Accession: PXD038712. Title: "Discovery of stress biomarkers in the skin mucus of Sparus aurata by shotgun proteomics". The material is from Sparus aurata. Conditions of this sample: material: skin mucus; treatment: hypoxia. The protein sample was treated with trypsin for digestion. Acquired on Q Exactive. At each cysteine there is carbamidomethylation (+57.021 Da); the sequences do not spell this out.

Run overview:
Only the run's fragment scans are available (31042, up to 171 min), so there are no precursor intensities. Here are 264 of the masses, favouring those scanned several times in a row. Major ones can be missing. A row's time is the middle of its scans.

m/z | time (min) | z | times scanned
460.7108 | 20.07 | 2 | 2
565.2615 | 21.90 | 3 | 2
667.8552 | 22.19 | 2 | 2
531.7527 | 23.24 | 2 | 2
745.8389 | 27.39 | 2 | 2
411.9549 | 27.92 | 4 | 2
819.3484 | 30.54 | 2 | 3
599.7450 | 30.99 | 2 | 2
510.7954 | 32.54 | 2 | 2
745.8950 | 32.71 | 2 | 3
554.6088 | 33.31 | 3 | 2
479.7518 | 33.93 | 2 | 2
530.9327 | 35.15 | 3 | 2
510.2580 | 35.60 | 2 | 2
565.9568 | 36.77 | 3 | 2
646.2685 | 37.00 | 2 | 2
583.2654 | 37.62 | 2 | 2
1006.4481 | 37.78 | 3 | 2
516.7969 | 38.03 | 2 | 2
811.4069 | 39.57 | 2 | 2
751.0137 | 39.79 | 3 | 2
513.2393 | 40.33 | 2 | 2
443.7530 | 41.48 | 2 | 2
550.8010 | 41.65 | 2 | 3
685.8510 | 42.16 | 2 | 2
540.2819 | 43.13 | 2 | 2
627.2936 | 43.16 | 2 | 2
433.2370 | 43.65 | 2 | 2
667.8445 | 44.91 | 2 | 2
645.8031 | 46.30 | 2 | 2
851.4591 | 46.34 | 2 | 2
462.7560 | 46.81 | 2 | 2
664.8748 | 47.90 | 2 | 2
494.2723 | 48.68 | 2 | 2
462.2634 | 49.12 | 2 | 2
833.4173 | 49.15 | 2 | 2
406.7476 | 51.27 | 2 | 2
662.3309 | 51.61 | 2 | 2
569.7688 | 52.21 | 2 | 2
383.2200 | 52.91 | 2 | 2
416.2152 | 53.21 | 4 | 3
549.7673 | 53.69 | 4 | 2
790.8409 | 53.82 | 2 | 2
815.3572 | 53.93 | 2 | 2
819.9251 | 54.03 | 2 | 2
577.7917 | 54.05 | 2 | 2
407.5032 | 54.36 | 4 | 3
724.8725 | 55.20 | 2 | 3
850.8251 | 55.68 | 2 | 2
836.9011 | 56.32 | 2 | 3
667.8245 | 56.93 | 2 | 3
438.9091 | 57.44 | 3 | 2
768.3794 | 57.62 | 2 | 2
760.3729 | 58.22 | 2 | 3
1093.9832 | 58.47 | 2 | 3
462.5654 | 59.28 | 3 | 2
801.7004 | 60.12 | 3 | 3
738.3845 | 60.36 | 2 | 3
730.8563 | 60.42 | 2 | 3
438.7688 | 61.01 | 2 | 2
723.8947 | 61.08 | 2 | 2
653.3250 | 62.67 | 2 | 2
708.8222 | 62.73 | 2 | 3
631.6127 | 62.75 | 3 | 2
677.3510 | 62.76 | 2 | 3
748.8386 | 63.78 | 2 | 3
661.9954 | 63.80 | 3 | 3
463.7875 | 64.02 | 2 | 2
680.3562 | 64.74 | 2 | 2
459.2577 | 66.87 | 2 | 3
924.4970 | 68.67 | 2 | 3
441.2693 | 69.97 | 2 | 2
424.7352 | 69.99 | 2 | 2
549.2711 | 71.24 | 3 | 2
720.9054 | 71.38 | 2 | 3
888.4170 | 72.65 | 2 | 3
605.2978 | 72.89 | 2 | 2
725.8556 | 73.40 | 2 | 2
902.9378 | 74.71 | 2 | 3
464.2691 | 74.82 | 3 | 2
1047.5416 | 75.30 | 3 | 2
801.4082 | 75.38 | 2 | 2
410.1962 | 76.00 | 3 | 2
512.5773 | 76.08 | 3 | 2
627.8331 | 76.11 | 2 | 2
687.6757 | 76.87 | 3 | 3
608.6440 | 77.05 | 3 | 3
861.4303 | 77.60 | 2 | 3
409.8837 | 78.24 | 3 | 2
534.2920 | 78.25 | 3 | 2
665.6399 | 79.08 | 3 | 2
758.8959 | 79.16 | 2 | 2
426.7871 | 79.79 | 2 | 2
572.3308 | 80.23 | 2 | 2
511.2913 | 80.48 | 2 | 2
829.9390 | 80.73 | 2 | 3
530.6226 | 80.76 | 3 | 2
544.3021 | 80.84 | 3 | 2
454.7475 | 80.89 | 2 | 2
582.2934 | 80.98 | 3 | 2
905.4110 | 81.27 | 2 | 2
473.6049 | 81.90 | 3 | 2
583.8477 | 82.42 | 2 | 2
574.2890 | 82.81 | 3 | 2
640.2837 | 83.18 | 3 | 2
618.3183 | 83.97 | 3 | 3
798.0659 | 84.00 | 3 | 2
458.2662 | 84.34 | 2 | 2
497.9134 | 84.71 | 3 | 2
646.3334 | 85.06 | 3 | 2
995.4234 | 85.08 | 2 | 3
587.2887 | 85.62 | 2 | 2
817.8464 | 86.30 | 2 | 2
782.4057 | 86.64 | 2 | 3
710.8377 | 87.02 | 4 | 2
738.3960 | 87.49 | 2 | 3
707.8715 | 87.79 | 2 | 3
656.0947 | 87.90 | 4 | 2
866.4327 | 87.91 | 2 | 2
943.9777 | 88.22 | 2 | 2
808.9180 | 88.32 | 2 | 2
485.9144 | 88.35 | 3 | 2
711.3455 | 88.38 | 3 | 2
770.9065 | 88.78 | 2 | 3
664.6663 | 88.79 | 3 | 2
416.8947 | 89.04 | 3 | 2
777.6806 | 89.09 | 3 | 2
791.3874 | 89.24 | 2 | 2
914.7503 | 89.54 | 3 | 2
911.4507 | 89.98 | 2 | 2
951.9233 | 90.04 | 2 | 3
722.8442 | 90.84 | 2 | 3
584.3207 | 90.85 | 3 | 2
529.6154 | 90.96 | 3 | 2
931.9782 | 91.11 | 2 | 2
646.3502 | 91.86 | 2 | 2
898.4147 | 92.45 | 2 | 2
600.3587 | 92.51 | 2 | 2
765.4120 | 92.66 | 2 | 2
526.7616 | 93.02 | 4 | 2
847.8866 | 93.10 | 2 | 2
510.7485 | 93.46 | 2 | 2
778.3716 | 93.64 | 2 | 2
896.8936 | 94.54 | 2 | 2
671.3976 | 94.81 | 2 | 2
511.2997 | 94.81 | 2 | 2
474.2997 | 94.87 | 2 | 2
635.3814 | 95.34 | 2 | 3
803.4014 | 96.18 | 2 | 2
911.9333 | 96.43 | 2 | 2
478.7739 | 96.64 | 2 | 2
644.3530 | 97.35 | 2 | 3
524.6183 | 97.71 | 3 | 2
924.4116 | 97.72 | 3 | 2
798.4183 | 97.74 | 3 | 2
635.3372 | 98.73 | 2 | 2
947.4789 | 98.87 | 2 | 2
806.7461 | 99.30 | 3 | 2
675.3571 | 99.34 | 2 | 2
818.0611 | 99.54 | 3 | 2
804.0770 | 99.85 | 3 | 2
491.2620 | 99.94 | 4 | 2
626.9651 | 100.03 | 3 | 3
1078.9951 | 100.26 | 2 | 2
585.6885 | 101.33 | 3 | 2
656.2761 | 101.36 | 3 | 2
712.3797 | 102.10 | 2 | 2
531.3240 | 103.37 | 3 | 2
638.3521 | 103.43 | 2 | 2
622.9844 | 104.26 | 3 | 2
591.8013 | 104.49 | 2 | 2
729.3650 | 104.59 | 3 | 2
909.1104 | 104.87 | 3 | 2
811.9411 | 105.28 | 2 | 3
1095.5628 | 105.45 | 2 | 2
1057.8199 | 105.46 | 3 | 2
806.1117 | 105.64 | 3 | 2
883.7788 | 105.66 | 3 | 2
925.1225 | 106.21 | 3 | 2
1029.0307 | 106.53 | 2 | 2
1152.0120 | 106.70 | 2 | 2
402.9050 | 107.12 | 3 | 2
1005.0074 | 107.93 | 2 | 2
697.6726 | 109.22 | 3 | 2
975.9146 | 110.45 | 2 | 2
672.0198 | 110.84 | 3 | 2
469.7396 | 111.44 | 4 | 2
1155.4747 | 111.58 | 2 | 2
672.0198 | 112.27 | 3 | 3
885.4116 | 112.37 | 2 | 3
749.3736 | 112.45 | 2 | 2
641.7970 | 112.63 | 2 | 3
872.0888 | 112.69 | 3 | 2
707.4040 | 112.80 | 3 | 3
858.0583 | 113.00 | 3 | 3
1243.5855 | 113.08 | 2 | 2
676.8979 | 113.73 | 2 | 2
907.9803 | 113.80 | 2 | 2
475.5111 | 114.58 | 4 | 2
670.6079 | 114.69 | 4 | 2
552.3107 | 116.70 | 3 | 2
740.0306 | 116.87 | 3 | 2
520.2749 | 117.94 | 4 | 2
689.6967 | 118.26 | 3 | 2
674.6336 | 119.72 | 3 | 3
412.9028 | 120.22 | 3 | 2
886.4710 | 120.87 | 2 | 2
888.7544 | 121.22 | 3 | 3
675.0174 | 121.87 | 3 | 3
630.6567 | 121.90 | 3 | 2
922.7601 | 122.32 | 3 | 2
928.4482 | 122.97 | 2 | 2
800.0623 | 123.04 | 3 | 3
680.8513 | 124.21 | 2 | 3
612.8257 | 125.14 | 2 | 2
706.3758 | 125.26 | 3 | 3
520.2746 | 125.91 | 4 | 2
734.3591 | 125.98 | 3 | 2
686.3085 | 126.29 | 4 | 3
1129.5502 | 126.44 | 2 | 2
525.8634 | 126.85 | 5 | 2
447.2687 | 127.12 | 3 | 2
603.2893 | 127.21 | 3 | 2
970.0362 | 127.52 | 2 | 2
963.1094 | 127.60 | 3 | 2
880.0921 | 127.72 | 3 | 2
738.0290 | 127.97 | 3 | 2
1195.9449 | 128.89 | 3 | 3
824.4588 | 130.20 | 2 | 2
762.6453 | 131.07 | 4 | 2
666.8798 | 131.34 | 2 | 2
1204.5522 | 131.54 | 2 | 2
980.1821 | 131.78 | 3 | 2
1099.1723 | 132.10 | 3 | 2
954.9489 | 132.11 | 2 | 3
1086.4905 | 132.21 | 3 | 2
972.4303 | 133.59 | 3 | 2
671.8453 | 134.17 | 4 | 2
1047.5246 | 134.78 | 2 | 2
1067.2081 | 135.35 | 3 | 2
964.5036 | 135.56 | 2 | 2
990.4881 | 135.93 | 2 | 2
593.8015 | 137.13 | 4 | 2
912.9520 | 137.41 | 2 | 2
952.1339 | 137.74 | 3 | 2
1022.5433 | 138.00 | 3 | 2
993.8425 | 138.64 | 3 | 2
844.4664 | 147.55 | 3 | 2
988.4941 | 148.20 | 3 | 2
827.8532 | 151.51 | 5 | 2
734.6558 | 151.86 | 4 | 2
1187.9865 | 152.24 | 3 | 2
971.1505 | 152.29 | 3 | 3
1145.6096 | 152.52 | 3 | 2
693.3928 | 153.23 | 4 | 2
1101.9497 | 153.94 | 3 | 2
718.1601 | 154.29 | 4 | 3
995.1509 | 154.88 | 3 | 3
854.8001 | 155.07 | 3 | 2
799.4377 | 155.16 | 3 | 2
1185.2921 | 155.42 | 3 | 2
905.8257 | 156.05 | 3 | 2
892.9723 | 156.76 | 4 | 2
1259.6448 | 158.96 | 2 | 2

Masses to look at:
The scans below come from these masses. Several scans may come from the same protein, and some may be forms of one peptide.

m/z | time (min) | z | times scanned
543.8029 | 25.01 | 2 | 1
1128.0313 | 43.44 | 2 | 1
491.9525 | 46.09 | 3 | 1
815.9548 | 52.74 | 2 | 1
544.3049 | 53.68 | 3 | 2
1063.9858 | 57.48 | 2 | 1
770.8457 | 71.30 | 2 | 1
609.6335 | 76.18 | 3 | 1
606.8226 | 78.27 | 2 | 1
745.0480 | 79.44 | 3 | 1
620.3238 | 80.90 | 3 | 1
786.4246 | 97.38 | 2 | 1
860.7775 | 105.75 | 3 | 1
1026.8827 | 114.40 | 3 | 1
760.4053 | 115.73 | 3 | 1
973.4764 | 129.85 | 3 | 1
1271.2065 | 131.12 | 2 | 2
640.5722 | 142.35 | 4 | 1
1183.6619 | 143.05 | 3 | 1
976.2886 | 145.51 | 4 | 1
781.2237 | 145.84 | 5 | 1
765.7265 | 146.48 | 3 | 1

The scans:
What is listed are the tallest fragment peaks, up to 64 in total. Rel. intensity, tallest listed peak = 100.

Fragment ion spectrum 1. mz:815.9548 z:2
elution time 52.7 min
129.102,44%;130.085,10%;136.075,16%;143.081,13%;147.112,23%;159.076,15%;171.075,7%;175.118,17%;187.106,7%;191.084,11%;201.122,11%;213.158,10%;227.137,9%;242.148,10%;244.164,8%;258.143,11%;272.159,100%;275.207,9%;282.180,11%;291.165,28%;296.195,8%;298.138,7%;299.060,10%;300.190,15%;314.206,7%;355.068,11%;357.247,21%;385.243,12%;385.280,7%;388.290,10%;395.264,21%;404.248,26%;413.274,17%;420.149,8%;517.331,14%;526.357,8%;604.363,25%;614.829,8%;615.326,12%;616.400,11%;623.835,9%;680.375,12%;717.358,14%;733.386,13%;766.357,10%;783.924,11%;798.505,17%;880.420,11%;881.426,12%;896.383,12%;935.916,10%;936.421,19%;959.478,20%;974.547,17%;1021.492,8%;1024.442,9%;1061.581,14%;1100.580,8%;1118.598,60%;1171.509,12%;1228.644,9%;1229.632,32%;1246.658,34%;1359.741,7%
Labelled peaks: y1 +K at 147.112, y2 +K at 275.207, y3 +L at 388.290, y4 +E at 517.331, y5 +V at 616.400, y9 at 974.547, y10 +S at 1061.581, y11 +G at 1118.598, y12 +Q at 1246.658, y12^2 at 623.835, y13 +I at 1359.741, y13^2 at 680.375, b2 +TG at 159.076, b3 +L at 272.159, b4 +I at 385.243, y1-H2O at 129.102, y1-NH3 at 130.085, y11-H2O at 1100.580, y12-H2O at 1228.644, y12-NH3 at 1229.632, y12-H2O^2 at 614.829, a3 at 244.164, a4 at 357.247, int. IQ at 242.148, y12-H2O^2 13C at 615.326
Match: TGLIQGSGTAEVELKK (prob. 99%)

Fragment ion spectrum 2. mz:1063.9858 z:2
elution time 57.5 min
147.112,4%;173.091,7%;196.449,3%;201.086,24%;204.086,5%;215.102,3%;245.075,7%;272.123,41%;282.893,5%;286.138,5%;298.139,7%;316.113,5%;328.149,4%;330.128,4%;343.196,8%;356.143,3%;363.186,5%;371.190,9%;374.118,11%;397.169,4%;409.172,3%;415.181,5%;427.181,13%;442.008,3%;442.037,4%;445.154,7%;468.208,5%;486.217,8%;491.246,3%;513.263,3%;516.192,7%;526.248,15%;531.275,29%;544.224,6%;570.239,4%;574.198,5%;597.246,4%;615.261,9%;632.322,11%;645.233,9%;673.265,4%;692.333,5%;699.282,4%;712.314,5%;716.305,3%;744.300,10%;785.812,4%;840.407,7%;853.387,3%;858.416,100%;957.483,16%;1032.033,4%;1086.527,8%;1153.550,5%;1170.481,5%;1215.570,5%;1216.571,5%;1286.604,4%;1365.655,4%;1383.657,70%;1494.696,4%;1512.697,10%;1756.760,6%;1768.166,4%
Labelled peaks: y1 +K at 147.112, y3 +SE at 363.186, y5 +PA at 531.275, y6 +T at 632.322, y8 +PE at 858.416, y9 +V at 957.483, y10 +E at 1086.527, y11 +E at 1215.570, y12 +A at 1286.604, y13 +P at 1383.657, y13^2 at 692.333, y14 +E at 1512.697, y16 +DE at 1756.760, b2 +AE at 201.086, b3 +A at 272.123, b4 +V at 371.190, b5 +D at 486.217, b6 +E at 615.261, b7 +E at 744.300, b11 at 1170.481, y5-H2O at 513.263, y8-H2O at 840.407, y13-H2O at 1365.655, y14-H2O at 1494.696, b5-H2O at 468.208, b6-H2O at 597.246, a2 at 173.091, a4 at 343.196, a7 at 716.305, int. VD at 215.102, int. DE at 245.075, int. AVD at 286.138, int. EPA at 298.139, int. PET at 328.149, int. AEE at 330.128, int. EEP at 356.143, int. DEE at 374.118, int. EAVD at 415.181, int. EEPA at 427.181, int. PAEEV at 526.248, y11 13C at 1216.571
Match: AEAVDEEPAEEVPETPASEK (prob. 99%)

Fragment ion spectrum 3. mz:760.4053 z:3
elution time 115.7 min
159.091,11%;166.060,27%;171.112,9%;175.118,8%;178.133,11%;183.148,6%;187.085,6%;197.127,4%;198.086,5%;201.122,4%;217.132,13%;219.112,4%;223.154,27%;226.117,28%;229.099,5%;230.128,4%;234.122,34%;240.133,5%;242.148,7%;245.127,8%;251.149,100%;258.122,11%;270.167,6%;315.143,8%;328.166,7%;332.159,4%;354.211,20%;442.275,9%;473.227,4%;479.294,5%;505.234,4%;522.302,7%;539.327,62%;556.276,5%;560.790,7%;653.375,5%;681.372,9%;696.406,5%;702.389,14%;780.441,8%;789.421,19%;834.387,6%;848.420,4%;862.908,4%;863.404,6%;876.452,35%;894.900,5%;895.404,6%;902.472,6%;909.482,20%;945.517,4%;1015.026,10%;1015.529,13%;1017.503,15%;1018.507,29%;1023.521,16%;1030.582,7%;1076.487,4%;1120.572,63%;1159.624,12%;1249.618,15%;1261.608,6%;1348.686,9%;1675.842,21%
Labelled peaks: y1 +R at 175.118, y4 +PLG at 442.275, y5 +P at 539.327, y5^2 at 270.167, y6 +Y at 702.389, y7 +S at 789.421, y8 +S at 876.452, y9 +F at 1023.521, y10 +P at 1120.572, y10^2 at 560.790, y11 +E at 1249.618, y12 +V at 1348.686, y15 +PMV at 1675.842, y16^2 +K at 902.472, y18^2 +PQ at 1015.026, b2 +LH at 251.149, b9 at 1030.582, b10 +E at 1159.624, y5-NH3 at 522.302, b18-H2O^2 at 1015.529, a2 at 223.154, int. LG at 171.112, int. PF-CO at 217.132, int. PQ at 226.117, int. PM at 229.099, int. PF at 245.127, int. PMV at 328.166, int. PFS at 332.159, int. PQK at 354.211, int. PMVVE at 556.276, int. PQKPMV at 681.372
Match: LHPQKPMVVEPFSSYPPLGR (prob. 99%)

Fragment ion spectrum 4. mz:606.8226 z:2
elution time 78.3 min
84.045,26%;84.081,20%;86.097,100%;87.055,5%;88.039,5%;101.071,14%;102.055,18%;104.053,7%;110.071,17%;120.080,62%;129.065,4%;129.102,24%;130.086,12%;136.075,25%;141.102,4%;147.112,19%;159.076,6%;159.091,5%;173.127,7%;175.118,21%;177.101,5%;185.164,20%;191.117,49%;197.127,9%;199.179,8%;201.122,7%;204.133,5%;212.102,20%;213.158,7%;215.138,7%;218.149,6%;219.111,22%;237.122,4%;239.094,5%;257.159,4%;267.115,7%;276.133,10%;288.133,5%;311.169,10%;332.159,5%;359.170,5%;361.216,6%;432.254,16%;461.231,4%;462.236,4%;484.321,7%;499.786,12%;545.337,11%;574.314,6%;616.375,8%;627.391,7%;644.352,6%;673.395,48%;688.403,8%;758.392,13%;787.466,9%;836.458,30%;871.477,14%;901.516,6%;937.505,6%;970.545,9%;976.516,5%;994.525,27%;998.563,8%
Labelled peaks: y1 +R at 175.118, y3 +SV at 361.216, y4 +A at 432.254, y5 +I at 545.337, y6 +A at 616.375, y7 +G at 673.395, y8 +Y at 836.458, y9 +T at 937.505, y10 +G at 994.525, b2 +AF at 219.111, b3 +G at 276.133, y2-NH3 at 257.159, y10-H2O at 976.516, b4-H2O at 359.170, a2 at 191.117, int. GA-CO at 101.071, int. GA at 129.065, int. GT at 159.076, imm. L/I at 86.097, imm. F at 120.080, imm. Y at 136.075
Match: AFGTYGAIASVR (prob. 99%)

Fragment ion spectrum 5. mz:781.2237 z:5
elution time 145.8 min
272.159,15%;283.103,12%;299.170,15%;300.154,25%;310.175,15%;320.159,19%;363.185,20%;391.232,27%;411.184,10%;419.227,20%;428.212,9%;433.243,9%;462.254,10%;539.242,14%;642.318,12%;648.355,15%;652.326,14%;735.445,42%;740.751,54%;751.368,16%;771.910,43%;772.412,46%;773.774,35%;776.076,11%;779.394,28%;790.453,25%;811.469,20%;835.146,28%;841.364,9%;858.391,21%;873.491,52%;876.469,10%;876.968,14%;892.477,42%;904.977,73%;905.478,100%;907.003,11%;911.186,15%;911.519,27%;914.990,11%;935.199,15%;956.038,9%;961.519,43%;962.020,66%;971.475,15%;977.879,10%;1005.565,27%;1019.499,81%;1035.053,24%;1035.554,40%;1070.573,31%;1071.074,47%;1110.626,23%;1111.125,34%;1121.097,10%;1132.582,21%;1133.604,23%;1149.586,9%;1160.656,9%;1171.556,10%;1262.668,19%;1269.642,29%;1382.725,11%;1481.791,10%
Labelled peaks: y2 +YK at 310.175, y5 +QDV at 652.326, y12^2 at 735.445, y19^2 at 1110.626, y19^3 at 740.751, y20^3 +V at 773.774, y21^3 +I at 811.469, y22^3 +A at 835.146, y23^3 +D at 873.491, y24^3 +L at 911.186, y26^3 +EA at 977.879, b9 at 858.391, b10 +L at 971.475, b12 +EA at 1171.556, y3-H2O at 391.232, b3-H2O at 283.103, b9-NH3 at 841.364, int. ALD at 300.154, y24^3 13C at 911.519, y19^2 13C at 1111.125
Match: EGNANGTTLLEALDAIVPPSRPTDKPLRLPLQDVYK (prob. 90%)

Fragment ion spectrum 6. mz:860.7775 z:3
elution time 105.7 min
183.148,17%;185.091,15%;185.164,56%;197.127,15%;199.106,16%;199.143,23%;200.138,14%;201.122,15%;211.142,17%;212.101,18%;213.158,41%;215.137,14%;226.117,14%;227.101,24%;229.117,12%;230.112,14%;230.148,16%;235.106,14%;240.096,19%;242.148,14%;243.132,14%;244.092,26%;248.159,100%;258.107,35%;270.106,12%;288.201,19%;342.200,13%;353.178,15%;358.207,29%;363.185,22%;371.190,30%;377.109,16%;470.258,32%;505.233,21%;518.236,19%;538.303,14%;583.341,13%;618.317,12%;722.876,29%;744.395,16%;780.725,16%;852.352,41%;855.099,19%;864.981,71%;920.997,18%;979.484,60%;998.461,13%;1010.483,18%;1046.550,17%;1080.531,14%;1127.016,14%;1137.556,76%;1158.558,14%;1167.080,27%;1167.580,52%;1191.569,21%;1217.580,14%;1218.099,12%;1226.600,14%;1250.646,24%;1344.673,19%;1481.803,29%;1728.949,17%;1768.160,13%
Labelled peaks: y2 +TK at 248.159, y3 +D at 363.185, y16 at 1728.949, y16^2 at 864.981, y19^2 +SFE at 1046.550, y22^2 +ACE at 1226.600, b2 +KA at 200.138, b7 at 852.352, b21^2 at 1167.080, y2-H2O at 230.148, y17-NH3^2 at 920.997, y22-NH3^2 at 1218.099, b21-NH3^2 at 1158.558, p-NH3^3 at 855.099, int. GIA at 242.148, int. CES at 377.109, b21^2 13C at 1167.580
Match: KACESFEPGSIQYRPIGIALDTK (prob. 90%)
Likely co-fragmented peptide: VIEQLGTPSQEFLMK, 2+, precursor 860.45. Ions: b2 at 213.158, b3 at 342.200, b4 at 470.258, y4 at 538.303, b5 at 583.341, y8 at 979.484, y9 at 1080.531, y10 at 1137.556

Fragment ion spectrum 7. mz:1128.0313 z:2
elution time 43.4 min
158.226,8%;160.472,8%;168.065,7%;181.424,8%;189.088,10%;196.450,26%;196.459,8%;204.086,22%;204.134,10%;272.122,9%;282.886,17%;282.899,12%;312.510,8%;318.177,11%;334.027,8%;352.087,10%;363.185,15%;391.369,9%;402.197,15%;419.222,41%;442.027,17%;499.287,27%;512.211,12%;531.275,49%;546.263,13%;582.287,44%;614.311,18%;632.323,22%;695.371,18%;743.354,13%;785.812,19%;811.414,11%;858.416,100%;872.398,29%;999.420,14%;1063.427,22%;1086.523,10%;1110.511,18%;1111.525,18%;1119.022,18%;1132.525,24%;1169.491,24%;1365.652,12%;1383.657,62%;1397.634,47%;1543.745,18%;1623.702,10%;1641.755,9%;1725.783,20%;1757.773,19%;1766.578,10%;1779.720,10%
Compared with scan 2, this peptide measures about 128.09 Da heavier. Recurring here: that scan's y3, y5, y6, y8, y10 and y13. Shifted by that mass: scan 2's b4 to 499.287 (b5 here), b5 to 614.311 (b6 here), b6 to 743.354 (b7 here), b7 to 872.398 (b8 here).
Labelled peaks: y3 +SEK at 363.185, y5 +PA at 531.275, y6 +T at 632.323, y8 +PE at 858.416, y10 +EV at 1086.523, y13 +PAE at 1383.657, y15 +EE at 1641.755, b5 at 499.287, b6 +D at 614.311, b7 +E at 743.354, b8 +E at 872.398, b13 at 1397.634, y13-H2O at 1365.652, p-H2O^2 at 1119.022, int. AEA at 272.122
Match: KAEAVDEEPAEEVPETPASEK (prob. 90%)

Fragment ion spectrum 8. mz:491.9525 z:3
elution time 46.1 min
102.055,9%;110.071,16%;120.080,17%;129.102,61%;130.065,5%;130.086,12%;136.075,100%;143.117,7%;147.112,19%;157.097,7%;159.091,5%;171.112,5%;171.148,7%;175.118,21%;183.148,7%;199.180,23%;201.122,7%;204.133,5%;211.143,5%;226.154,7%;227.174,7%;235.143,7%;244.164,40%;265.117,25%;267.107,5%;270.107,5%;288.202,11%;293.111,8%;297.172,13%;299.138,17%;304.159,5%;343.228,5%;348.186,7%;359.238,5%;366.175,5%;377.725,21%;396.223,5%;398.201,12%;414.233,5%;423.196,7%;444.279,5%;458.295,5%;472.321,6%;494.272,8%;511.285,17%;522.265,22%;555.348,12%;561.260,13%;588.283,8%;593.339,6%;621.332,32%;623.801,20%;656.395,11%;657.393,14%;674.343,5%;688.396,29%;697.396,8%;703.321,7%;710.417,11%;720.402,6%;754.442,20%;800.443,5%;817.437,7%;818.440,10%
Labelled peaks: y1 +K at 147.112, y2 +P at 244.164, y6 at 657.393, y7 +P at 754.442, y7^2 at 377.725, b2 +GV at 157.097, b4 +EH at 423.196, b5 +V at 522.265, b6 +V at 621.332, b7 +V at 720.402, y1-NH3 at 130.086, y2-H2O at 226.154, a2 at 129.102, a5 at 494.272, a6 at 593.339, int. PGD at 270.107, int. VEH at 366.175, int. PGDK at 398.201, int. GDKL at 414.233, int. PGDKL at 511.285, imm. E at 102.055, imm. H at 110.071
Match: GVEHVVVPGDKLPK (prob. 99%)

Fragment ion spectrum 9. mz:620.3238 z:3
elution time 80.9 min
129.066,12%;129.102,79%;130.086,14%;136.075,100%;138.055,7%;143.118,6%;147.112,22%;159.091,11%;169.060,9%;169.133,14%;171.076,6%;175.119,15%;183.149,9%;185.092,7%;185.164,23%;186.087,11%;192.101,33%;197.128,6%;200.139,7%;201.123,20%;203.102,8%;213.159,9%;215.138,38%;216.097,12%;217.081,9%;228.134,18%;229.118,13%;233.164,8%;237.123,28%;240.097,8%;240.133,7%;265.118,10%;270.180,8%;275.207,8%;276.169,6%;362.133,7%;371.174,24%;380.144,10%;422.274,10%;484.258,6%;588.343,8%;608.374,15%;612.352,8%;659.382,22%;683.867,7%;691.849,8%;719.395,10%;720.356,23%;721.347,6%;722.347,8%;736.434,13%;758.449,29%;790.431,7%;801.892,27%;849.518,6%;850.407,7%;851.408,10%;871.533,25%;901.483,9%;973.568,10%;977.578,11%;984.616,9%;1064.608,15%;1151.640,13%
Labelled peaks: y1 +K at 147.112, y2 +K at 275.207, y3 +F at 422.274, y5 +SV at 608.374, y6 +Q at 736.434, y7 +I at 849.518, y9 +GA at 977.578, y10 +S at 1064.608, y11 +S at 1151.640, y13^2 +NT at 683.867, b2 +YT at 265.118, b3 +D at 380.144, y1-H2O at 129.102, y1-NH3 at 130.086, b3-H2O at 362.133, a2 at 237.123, int. SGA at 216.097, imm. Y at 136.075
Match: YTDLNTSSGAIQSVFKK (prob. 99%)

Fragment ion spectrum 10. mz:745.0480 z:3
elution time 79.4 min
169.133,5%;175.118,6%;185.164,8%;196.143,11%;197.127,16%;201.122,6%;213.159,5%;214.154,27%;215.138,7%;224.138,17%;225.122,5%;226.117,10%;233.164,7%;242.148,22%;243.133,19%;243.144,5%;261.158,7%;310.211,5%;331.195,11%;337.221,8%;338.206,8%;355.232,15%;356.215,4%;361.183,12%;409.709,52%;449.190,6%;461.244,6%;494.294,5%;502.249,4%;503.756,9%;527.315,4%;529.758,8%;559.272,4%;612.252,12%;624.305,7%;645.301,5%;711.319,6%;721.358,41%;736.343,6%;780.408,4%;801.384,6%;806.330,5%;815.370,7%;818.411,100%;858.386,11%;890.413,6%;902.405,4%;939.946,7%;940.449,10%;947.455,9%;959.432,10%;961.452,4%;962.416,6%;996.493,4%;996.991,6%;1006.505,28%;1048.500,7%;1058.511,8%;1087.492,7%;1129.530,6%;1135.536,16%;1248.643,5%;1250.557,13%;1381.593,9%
Labelled peaks: y1 +R at 175.118, y4 +SQA at 461.244, y5 +Y at 624.305, y6 +P at 721.358, y6^2 at 361.183, y7 +P at 818.411, y7^2 at 409.709, y8 +E at 947.455, y9 +T at 1048.500, y10 +S at 1135.536, y11 +D at 1250.557, y12 +M at 1381.593, y16^2 at 890.413, y17^2 +V at 939.946, y18^2 +I at 996.493, b2 +QL at 242.148, b3 +I at 355.232, y7-NH3 at 801.384, b2-H2O at 224.138, b2-NH3 at 225.122, b3-H2O at 337.221, b3-NH3 at 338.206, b5-NH3 at 494.294, a2 at 214.154, int. IV-CO at 185.164, int. IV at 213.159, int. NK at 243.144, y17^2 13C at 940.449, y18^2 13C at 996.991
Match: QLIVGVNKMDSTEPPYSQAR (prob. 99%)

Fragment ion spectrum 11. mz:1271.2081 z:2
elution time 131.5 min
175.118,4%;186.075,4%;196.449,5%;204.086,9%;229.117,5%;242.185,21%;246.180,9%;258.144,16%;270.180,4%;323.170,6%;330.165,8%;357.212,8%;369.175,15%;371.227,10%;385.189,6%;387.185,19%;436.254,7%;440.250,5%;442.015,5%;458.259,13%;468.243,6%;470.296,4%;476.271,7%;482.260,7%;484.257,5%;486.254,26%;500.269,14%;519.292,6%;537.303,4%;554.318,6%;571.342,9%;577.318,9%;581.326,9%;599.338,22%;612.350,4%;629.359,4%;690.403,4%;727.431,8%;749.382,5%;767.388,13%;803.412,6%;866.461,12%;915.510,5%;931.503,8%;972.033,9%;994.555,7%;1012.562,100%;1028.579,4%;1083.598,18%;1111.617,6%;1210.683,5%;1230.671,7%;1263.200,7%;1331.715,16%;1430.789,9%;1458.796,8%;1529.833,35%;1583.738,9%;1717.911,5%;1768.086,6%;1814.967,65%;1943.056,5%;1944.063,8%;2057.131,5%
Labelled peaks: y2 +VK at 246.180, y4 +TE at 476.271, y5 +T at 577.318, y6 +L at 690.403, y8 +PQ at 915.510, y10 +AP at 1083.598, y11 +F at 1230.671, y12 +T at 1331.715, y13 +V at 1430.789, y16 +GMV at 1717.911, y17 +P at 1814.967, y18 +K at 1943.056, y18^2 at 972.033, y19^2 +L at 1028.579, b2 +VE at 229.117, b3 +T at 330.165, b4 +G at 387.185, b5 +V at 486.254, b6 +L at 599.338, b7 +K at 727.431, b11 at 1111.617, b12 +V at 1210.683, b14 +TF at 1458.796, b15 +A at 1529.833, y3-H2O at 357.212, y4-H2O at 458.259, b4-H2O at 369.175, b5-H2O at 468.243, b6-H2O at 581.326, a6 at 571.342, int. LK at 242.185, int. TGV at 258.144, int. GVL at 270.180, int. PPQ at 323.170, int. TGVL at 371.227, int. PGMV at 385.189, int. PPQL at 436.254, int. PQLT at 440.250, int. PGMVV at 484.257, int. PPQLT at 537.303, y18 13C at 1944.063
Match: VETGVLKPGMVVTFAPPQLTTEVK (prob. 99%)

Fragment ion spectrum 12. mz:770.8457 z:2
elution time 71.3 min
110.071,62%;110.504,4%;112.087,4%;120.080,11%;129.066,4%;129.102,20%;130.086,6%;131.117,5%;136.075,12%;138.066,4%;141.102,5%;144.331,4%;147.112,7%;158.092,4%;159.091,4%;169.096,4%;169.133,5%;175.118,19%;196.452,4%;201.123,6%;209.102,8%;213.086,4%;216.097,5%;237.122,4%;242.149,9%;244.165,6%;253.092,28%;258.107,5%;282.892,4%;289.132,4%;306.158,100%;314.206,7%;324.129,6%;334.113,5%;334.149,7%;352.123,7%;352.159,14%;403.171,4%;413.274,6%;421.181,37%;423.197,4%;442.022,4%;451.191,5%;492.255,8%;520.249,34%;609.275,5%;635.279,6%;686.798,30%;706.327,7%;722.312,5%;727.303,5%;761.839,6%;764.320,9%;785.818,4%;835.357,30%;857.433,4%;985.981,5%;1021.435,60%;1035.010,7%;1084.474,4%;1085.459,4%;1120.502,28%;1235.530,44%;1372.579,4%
Labelled peaks: y1 +R at 175.118, y5 at 635.279, y6 +E at 764.320, y7 +A at 835.357, y11 at 1372.579, y11^2 at 686.798, y12^2 +A at 722.312, b2 +PA at 169.096, b3 +H at 306.158, b4 +D at 421.181, b5 +V at 520.249, b6 +W at 706.327, b9 +AED at 1021.435, b10 +V at 1120.502, b11 +D at 1235.530, y1-NH3 at 158.092, y2-NH3 at 289.132, b4-H2O at 403.171, a2 at 141.102, a5 at 492.255, p-H2O^2 at 761.839, int. AH at 209.102, int. HD at 253.092, int. AHD at 324.129, int. HDV at 352.159, int. AHDV at 423.197, imm. H at 110.071, imm. R-NH3 at 112.087, imm. W at 159.091
Match: PAHDVWAEDVDMR (prob. 99%)

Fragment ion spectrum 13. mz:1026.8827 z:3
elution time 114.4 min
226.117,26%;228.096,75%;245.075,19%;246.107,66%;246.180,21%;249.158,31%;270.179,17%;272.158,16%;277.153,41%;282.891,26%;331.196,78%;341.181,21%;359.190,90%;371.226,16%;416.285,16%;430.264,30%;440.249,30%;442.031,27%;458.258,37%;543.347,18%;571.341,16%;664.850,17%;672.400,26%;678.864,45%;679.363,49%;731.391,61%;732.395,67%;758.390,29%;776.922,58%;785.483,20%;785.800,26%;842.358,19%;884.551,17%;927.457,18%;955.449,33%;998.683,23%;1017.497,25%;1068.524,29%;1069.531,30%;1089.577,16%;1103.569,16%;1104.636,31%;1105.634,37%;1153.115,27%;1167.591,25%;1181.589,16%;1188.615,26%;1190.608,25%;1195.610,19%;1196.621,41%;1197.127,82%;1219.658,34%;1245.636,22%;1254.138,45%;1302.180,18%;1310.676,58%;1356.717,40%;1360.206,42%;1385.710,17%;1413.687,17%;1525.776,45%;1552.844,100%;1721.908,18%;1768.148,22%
Labelled peaks: nothing assigned
Match: none found

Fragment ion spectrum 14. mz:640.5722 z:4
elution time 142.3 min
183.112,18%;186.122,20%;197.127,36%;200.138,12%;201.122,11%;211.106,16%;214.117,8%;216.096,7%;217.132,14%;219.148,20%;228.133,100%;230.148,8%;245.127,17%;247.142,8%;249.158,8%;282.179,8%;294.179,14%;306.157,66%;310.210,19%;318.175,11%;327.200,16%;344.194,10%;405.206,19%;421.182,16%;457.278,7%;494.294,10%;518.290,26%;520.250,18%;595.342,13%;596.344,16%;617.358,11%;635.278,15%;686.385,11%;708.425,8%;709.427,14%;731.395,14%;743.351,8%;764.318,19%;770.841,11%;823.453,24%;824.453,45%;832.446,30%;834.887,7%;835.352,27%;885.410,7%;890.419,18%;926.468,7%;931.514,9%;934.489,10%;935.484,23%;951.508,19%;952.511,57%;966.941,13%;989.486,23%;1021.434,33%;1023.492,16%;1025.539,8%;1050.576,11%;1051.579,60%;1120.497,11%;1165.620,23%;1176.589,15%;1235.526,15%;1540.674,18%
Against scan 12, this peptide measures about 1018.58 Da heavier. The peaks in common include that scan's y5, y6 and y7.
Labelled peaks: y2 +MR at 306.157, y3 +D at 421.182, y4 +V at 520.250, y5 +D at 635.278, y6 +E at 764.318, y7 +A at 835.352, y8 +W at 1021.434, y9 +V at 1120.497, y10 +D at 1235.526, y13 +PAH at 1540.674, y13^2 at 770.841, y14^2 +K at 834.887, y15^2 +T at 885.410, y16^2 +Y at 966.941, y17^2 +L at 1023.492, b3 +GIF at 318.175, int. PVL at 310.210, int. TKP at 327.200, int. FPV at 344.194, int. IFPV at 457.278
Match: GIFPVLYTKPAHDVWAEDVDMR (prob. 99%)

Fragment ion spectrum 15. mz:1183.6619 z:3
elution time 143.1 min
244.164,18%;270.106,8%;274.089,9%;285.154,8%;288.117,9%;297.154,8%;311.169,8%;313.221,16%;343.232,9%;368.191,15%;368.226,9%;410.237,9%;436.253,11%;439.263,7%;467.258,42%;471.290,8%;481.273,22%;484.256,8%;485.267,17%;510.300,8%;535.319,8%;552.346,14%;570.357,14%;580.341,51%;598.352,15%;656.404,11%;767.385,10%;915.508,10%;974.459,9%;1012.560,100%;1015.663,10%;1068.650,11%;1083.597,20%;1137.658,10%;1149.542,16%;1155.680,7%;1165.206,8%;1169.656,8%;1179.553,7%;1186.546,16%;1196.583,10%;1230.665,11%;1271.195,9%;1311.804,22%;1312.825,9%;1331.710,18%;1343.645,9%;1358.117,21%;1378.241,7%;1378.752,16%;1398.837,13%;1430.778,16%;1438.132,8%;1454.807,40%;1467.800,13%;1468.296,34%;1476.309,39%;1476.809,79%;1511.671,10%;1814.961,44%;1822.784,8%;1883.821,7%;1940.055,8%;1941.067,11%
Labelled peaks: y8 at 915.508, y9 +P at 1012.560, y10 +A at 1083.597, y11 +F at 1230.665, y12 +T at 1331.710, y13 +V at 1430.778, y17 at 1814.961, y24^2 at 1271.195, y26^2 +GR(+0.98) at 1378.241, y28^2 +PV at 1476.309, b7 at 598.352, y28-NH3^2 at 1467.800, b6-H2O at 481.273, b7-H2O at 580.341, b16-NH3 at 1476.809, a7 at 570.357, int. ETG-H2O at 270.106, int. GGIG at 285.154, int. ETG at 288.117, int. PPQL at 436.253, int. PGMVV at 484.256, int. PVGR(+0.98)V at 510.300, y26^2 13C at 1378.752, y28-NH3^2 13C at 1468.296
Match: IGGIGTVPVGR(+0.98)VETGVLKPGMVVTFAPPQLTTEVK (prob. 40%) or another sequence or form (prob. 60%)

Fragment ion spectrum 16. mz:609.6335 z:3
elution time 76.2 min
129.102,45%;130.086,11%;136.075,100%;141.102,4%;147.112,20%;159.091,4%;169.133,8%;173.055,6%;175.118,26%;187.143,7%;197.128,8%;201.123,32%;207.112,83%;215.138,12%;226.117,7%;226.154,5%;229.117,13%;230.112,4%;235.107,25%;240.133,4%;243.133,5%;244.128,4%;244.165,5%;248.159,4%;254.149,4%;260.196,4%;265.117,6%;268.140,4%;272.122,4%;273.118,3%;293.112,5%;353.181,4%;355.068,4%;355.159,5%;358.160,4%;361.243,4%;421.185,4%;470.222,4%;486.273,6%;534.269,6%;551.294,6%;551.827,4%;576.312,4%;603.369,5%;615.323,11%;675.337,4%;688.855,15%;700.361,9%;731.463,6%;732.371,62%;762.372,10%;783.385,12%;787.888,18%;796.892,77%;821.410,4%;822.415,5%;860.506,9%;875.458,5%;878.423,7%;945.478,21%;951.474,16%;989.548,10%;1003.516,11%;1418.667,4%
Labelled peaks: y1 +R at 175.118, y3 +MD at 421.185, y4 +L at 534.269, y9 at 945.478, y10^2 +R at 551.294, y11^2 +Q at 615.323, y12^2 +F at 688.855, y13^2 +S at 732.371, y14^2 +E at 796.892, y15^2 +Y at 878.423, b2 +AY at 235.107, y2-NH3 at 273.118, y14-H2O^2 at 787.888, a2 at 207.112, int. YE-CO at 265.117, int. YE at 293.112, imm. Y at 136.075
Match: AYESFQRPSAGVLMDR (prob. 99%)

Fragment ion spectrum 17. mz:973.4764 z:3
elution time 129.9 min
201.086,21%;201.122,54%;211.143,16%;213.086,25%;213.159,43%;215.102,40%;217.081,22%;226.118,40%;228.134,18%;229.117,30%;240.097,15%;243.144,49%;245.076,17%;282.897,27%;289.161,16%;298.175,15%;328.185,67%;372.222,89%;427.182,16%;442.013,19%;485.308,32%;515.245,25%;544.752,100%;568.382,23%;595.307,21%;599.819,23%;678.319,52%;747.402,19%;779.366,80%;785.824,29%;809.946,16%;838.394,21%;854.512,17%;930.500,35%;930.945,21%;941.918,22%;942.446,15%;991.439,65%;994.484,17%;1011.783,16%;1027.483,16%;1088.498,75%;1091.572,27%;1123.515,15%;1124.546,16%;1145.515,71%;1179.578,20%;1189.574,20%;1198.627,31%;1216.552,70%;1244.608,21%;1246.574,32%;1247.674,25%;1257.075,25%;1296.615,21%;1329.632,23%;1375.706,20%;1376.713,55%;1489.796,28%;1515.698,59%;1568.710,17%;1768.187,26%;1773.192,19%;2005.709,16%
Labelled peaks: y3 +GGR at 289.161, y6 +PYE at 678.319, y7 +T at 779.366, y9 +PD at 991.439, y10 +P at 1088.498, y10^2 at 544.752, y11 +G at 1145.515, y12 +A at 1216.552, y13 +I at 1329.632, y15 +GE at 1515.698, y21^2 at 1124.546, y23^2 +DE at 1246.574, b2 +VD at 215.102, b3 +L at 328.185, int. AGP at 226.118
Match: VDLVDENFTELKGEIAGPPDTPYEGGR (prob. 99%)

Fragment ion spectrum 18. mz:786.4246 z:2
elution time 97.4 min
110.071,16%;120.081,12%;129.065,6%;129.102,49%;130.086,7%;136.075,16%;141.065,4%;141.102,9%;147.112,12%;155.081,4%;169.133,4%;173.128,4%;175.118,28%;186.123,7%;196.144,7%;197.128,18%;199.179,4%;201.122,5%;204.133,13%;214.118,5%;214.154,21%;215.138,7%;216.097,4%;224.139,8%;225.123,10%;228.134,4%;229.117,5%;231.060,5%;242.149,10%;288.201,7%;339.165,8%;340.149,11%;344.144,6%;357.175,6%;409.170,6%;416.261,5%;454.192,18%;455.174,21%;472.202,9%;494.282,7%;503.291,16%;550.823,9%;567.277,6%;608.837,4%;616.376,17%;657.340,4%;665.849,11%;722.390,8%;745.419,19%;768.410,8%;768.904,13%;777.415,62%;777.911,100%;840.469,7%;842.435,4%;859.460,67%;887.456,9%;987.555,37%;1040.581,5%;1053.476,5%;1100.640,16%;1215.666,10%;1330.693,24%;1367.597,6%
Labelled peaks: y1 +R at 175.118, y2 +L at 288.201, y3 +Q at 416.261, y4 +S at 503.291, y5 +L at 616.376, y6 +E at 745.419, y7 +N at 859.460, y8 +K at 987.555, y8^2 at 494.282, y9 +L at 1100.640, y9^2 at 550.823, y10 +D at 1215.666, y11 +D at 1330.693, y11^2 at 665.849, y12^2 +L at 722.390, b2 +QL at 242.149, b3 +D at 357.175, b4 +D at 472.202, y7-NH3 at 842.435, y11-NH3^2 at 657.340, b2-H2O at 224.139, b2-NH3 at 225.123, b3-H2O at 339.165, b3-NH3 at 340.149, b4-H2O at 454.192, b4-NH3 at 455.174, b5-H2O at 567.277, a2 at 214.154, p-H2O^2 at 777.415, p-NH3^2 at 777.911, int. LS-CO at 173.128, int. LS at 201.122, int. SQ at 216.097, int. LD at 229.117, int. DD at 231.060, int. LDD at 344.144
Match: QLDDLKNELSQLR (prob. 99%)

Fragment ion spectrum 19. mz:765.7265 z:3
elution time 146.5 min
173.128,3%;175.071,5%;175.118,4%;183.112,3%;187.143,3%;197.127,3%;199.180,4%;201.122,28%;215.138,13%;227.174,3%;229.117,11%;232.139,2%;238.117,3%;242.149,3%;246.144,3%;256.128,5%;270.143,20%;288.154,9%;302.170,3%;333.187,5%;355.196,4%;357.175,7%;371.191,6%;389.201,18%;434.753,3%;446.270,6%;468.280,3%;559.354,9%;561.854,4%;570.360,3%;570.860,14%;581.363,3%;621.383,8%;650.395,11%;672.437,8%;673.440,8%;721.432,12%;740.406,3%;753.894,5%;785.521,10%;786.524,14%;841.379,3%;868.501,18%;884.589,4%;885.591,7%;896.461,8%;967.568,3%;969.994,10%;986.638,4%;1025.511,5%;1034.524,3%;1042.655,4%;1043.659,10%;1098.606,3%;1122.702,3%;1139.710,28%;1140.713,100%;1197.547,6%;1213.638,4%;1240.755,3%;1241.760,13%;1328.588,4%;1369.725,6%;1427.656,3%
Labelled peaks: y5 at 650.395, y6 +A at 721.432, y7 +F at 868.501, y7^2 at 434.753, y8 +V at 967.568, y9 +M at 1098.606, y10 +D at 1213.638, y12 +GV at 1369.725, y13^2 +H at 753.894, y16^2 +GVE at 896.461, y17^2 +F at 969.994, b2 +DL at 229.117, b3 +Q at 357.175, b11 at 1197.547, b12 +M at 1328.588, b13 +V at 1427.656, y18-NH3^2 at 1025.511, a2 at 201.122
Match: DLQFGVEHGVDMVFASFIRK (prob. 99%)

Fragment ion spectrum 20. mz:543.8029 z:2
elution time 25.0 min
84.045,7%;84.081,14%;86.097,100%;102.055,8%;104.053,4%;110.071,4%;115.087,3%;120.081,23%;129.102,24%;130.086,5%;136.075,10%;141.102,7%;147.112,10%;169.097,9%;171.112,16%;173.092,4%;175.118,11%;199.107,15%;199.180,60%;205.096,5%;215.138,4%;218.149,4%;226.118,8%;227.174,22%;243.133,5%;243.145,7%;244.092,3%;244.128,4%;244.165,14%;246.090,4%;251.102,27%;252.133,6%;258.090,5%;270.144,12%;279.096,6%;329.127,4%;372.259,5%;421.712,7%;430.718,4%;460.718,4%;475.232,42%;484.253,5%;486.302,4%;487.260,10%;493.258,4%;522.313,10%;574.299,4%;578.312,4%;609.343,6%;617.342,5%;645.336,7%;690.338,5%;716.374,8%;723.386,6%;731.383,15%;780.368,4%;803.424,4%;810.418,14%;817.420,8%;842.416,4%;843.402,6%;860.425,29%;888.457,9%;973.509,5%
Labelled peaks: y1 +K at 147.112, y2 +P at 244.165, y3 +K at 372.259, y4 +N at 486.302, y5 +M at 617.342, y6 +N at 731.383, y7 +E at 860.425, y7^2 at 430.718, y8 +L at 973.509, y8^2 at 487.260, b2 +LL at 227.174, y1-H2O at 129.102, y1-NH3 at 130.086, y7-H2O at 842.416, y7-NH3 at 843.402, y7-H2O^2 at 421.712, a2 at 199.180, int. LE-CO at 215.138, int. LE at 243.133, int. NK at 243.145, int. EN at 244.092, int. NM at 246.090, imm. E-H2O at 84.045, imm. K-NH3 at 84.081, imm. L/I at 86.097, imm. E at 102.055, imm. M at 104.053
Match: LLENMNKPK (prob. 99%)
Likely co-fragmented peptide: DYSNSPLHR, 2+, precursor 544.76. Ions: y1 at 175.118, b2 at 279.096, y4 at 522.313, y5 at 609.343, y6 at 723.386, y7 at 810.418

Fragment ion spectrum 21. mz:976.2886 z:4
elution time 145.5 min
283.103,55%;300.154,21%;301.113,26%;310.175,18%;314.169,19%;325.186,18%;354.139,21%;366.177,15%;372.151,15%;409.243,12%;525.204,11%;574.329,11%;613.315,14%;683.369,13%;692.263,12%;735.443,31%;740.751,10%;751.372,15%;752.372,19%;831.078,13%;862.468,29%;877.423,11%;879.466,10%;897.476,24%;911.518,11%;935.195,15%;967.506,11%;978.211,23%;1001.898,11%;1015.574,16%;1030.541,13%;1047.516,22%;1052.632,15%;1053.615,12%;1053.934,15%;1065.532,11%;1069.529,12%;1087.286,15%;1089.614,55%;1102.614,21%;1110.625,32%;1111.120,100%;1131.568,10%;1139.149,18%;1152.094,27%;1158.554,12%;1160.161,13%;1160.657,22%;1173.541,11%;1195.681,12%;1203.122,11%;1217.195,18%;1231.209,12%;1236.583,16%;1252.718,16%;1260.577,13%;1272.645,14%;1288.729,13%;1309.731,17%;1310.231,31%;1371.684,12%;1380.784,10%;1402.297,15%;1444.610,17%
The same neutral mass as scan 5, in a different charge state and at about the same time. Recurring here: that scan's y2, y12^2, y19^2 and y19^3.
Labelled peaks: y2 +YK at 310.175, y3 +V at 409.243, y7 at 862.468, y12^2 at 735.443, y19^2 at 1110.625, y19^3 at 740.751, y20^2 +V at 1160.161, y23^2 +DAI at 1309.731, y27^3 at 1015.574, b3 +EGN at 301.113, b4 +A at 372.151, b3-H2O at 283.103, b4-H2O at 354.139, b6-H2O at 525.204, b25-NH3^2 at 1272.645, int. ALD at 300.154, int. LEA at 314.169, y20^2 13C at 1160.657, y23^2 13C at 1310.231
Match: EGNANGTTLLEALDAIVPPSRPTDKPLRLPLQDVYK (prob. 90%)

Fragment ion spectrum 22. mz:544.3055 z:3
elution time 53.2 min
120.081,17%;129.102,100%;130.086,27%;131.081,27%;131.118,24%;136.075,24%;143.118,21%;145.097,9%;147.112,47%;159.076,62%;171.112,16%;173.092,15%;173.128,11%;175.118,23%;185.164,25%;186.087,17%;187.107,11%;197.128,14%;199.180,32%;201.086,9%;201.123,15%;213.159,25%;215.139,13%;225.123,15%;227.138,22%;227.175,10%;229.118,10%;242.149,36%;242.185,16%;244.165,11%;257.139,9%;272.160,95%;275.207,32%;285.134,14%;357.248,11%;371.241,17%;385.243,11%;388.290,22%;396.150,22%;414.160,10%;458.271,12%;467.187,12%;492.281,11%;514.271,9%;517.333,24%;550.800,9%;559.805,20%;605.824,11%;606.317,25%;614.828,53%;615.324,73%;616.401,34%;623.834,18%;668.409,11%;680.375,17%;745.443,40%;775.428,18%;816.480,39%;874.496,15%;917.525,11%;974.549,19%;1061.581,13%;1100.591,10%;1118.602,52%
Same neutral mass as scan 1, in a different charge state and at about the same time. Shared peaks include scan 1's y3, y4, y5, y9, y10, y11, y12^2 and y13^2.
Labelled peaks: y1 +K at 147.112, y2 +K at 275.207, y3 +L at 388.290, y4 +E at 517.333, y5 +V at 616.401, y6 +E at 745.443, y7 +A at 816.480, y8 +T at 917.525, y9 +G at 974.549, y10 +S at 1061.581, y11 +G at 1118.602, y11^2 at 559.805, y12^2 +Q at 623.834, y13^2 +I at 680.375, b2 +TG at 159.076, b3 +L at 272.160, b4 +I at 385.243, y1-H2O at 129.102, y1-NH3 at 130.086, y11-H2O at 1100.591, y11-H2O^2 at 550.800, y12-H2O^2 at 614.828, y12-NH3^2 at 615.324, a2 at 131.081, a3 at 244.165, a4 at 357.248, int. GL-CO at 143.118, int. TA-CO at 145.097, int. GL at 171.112, int. TA at 173.092, int. QG at 186.087, int. LI-CO at 199.180, int. AE at 201.086, int. EV-CO at 201.123, int. LI at 227.175, int. EV at 229.118, int. IQ at 242.149, int. LK at 242.185
Match: TGLIQGSGTAEVELKK (prob. 99%)

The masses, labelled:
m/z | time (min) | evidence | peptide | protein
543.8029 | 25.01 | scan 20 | LLENMNKPK | MLKL
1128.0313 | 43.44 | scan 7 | KAEAVDEEPAEEVPETPASEK | NOP56
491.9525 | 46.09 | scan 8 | GVEHVVVPGDKLPK | psmb12
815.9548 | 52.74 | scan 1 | TGLIQGSGTAEVELKK | PKM
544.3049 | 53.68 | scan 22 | TGLIQGSGTAEVELKK | PKM
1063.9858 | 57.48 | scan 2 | AEAVDEEPAEEVPETPASEK | NOP56
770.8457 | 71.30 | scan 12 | PAHDVWAEDVDMR | PKM
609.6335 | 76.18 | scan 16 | AYESFQRPSAGVLMDR | MLKL
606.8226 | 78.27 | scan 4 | AFGTYGAIASVR | LARP6
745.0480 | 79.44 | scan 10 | QLIVGVNKMDSTEPPYSQAR | Elongation factor 1-alpha (A0A671YVJ2)
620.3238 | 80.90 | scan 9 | YTDLNTSSGAIQSVFKK | MLKL
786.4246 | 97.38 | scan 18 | QLDDLKNELSQLR | RPL35
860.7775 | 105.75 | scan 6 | KACESFEPGSIQYRPIGIALDTK | PKM
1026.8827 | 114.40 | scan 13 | unknown | -
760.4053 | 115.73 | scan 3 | LHPQKPMVVEPFSSYPPLGR | Elongation factor 1-alpha (A0A671YVJ2)
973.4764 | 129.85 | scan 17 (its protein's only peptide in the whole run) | VDLVDENFTELKGEIAGPPDTPYEGGR | UBE2K (rests on one peptide)
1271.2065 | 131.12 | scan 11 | VETGVLKPGMVVTFAPPQLTTEVK | Elongation factor 1-alpha (A0A671YVJ2)
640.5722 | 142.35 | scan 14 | GIFPVLYTKPAHDVWAEDVDMR | PKM
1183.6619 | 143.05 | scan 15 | IGGIGTVPVGR(+0.98)VETGVLKPGMVVTFAPPQLTTEVK (only a guess) | Elongation factor 1-alpha (A0A671YVJ2), if the peptide is right
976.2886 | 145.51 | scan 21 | EGNANGTTLLEALDAIVPPSRPTDKPLRLPLQDVYK | Elongation factor 1-alpha (A0A671YVJ2)
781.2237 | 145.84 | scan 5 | EGNANGTTLLEALDAIVPPSRPTDKPLRLPLQDVYK | Elongation factor 1-alpha (A0A671YVJ2)
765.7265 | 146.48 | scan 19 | DLQFGVEHGVDMVFASFIRK | PKM

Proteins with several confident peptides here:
- Scans 1, 6, 12, 14, 19 and 22: 5 peptides of Pyruvate kinase (PKM, A0A671VT28). These scans cover residues 115-137, 143-158, 250-269 and 490-511 of its 553 residues.
- Scans 2 and 7: 2 peptides of Nucleolar protein 56 (NOP56, A0A671U415). These scans cover residues 520-540 of its 551 residues.
- Scans 3, 5, 10, 11 and 21: 4 peptides of Elongation factor 1-alpha (LOC115578802, A0A671YVJ2). These scans cover residues 147-166, 220-255, 267-290 and 404-423 of its 462 residues. Scan 15 may belong here too.
- Scans 9, 16 and 20: 3 peptides of Mixed lineage kinase domain like pseudokinase (MLKL, A0A671U353). These scans cover residues 170-178, 224-240 and 444-459 of its 469 residues.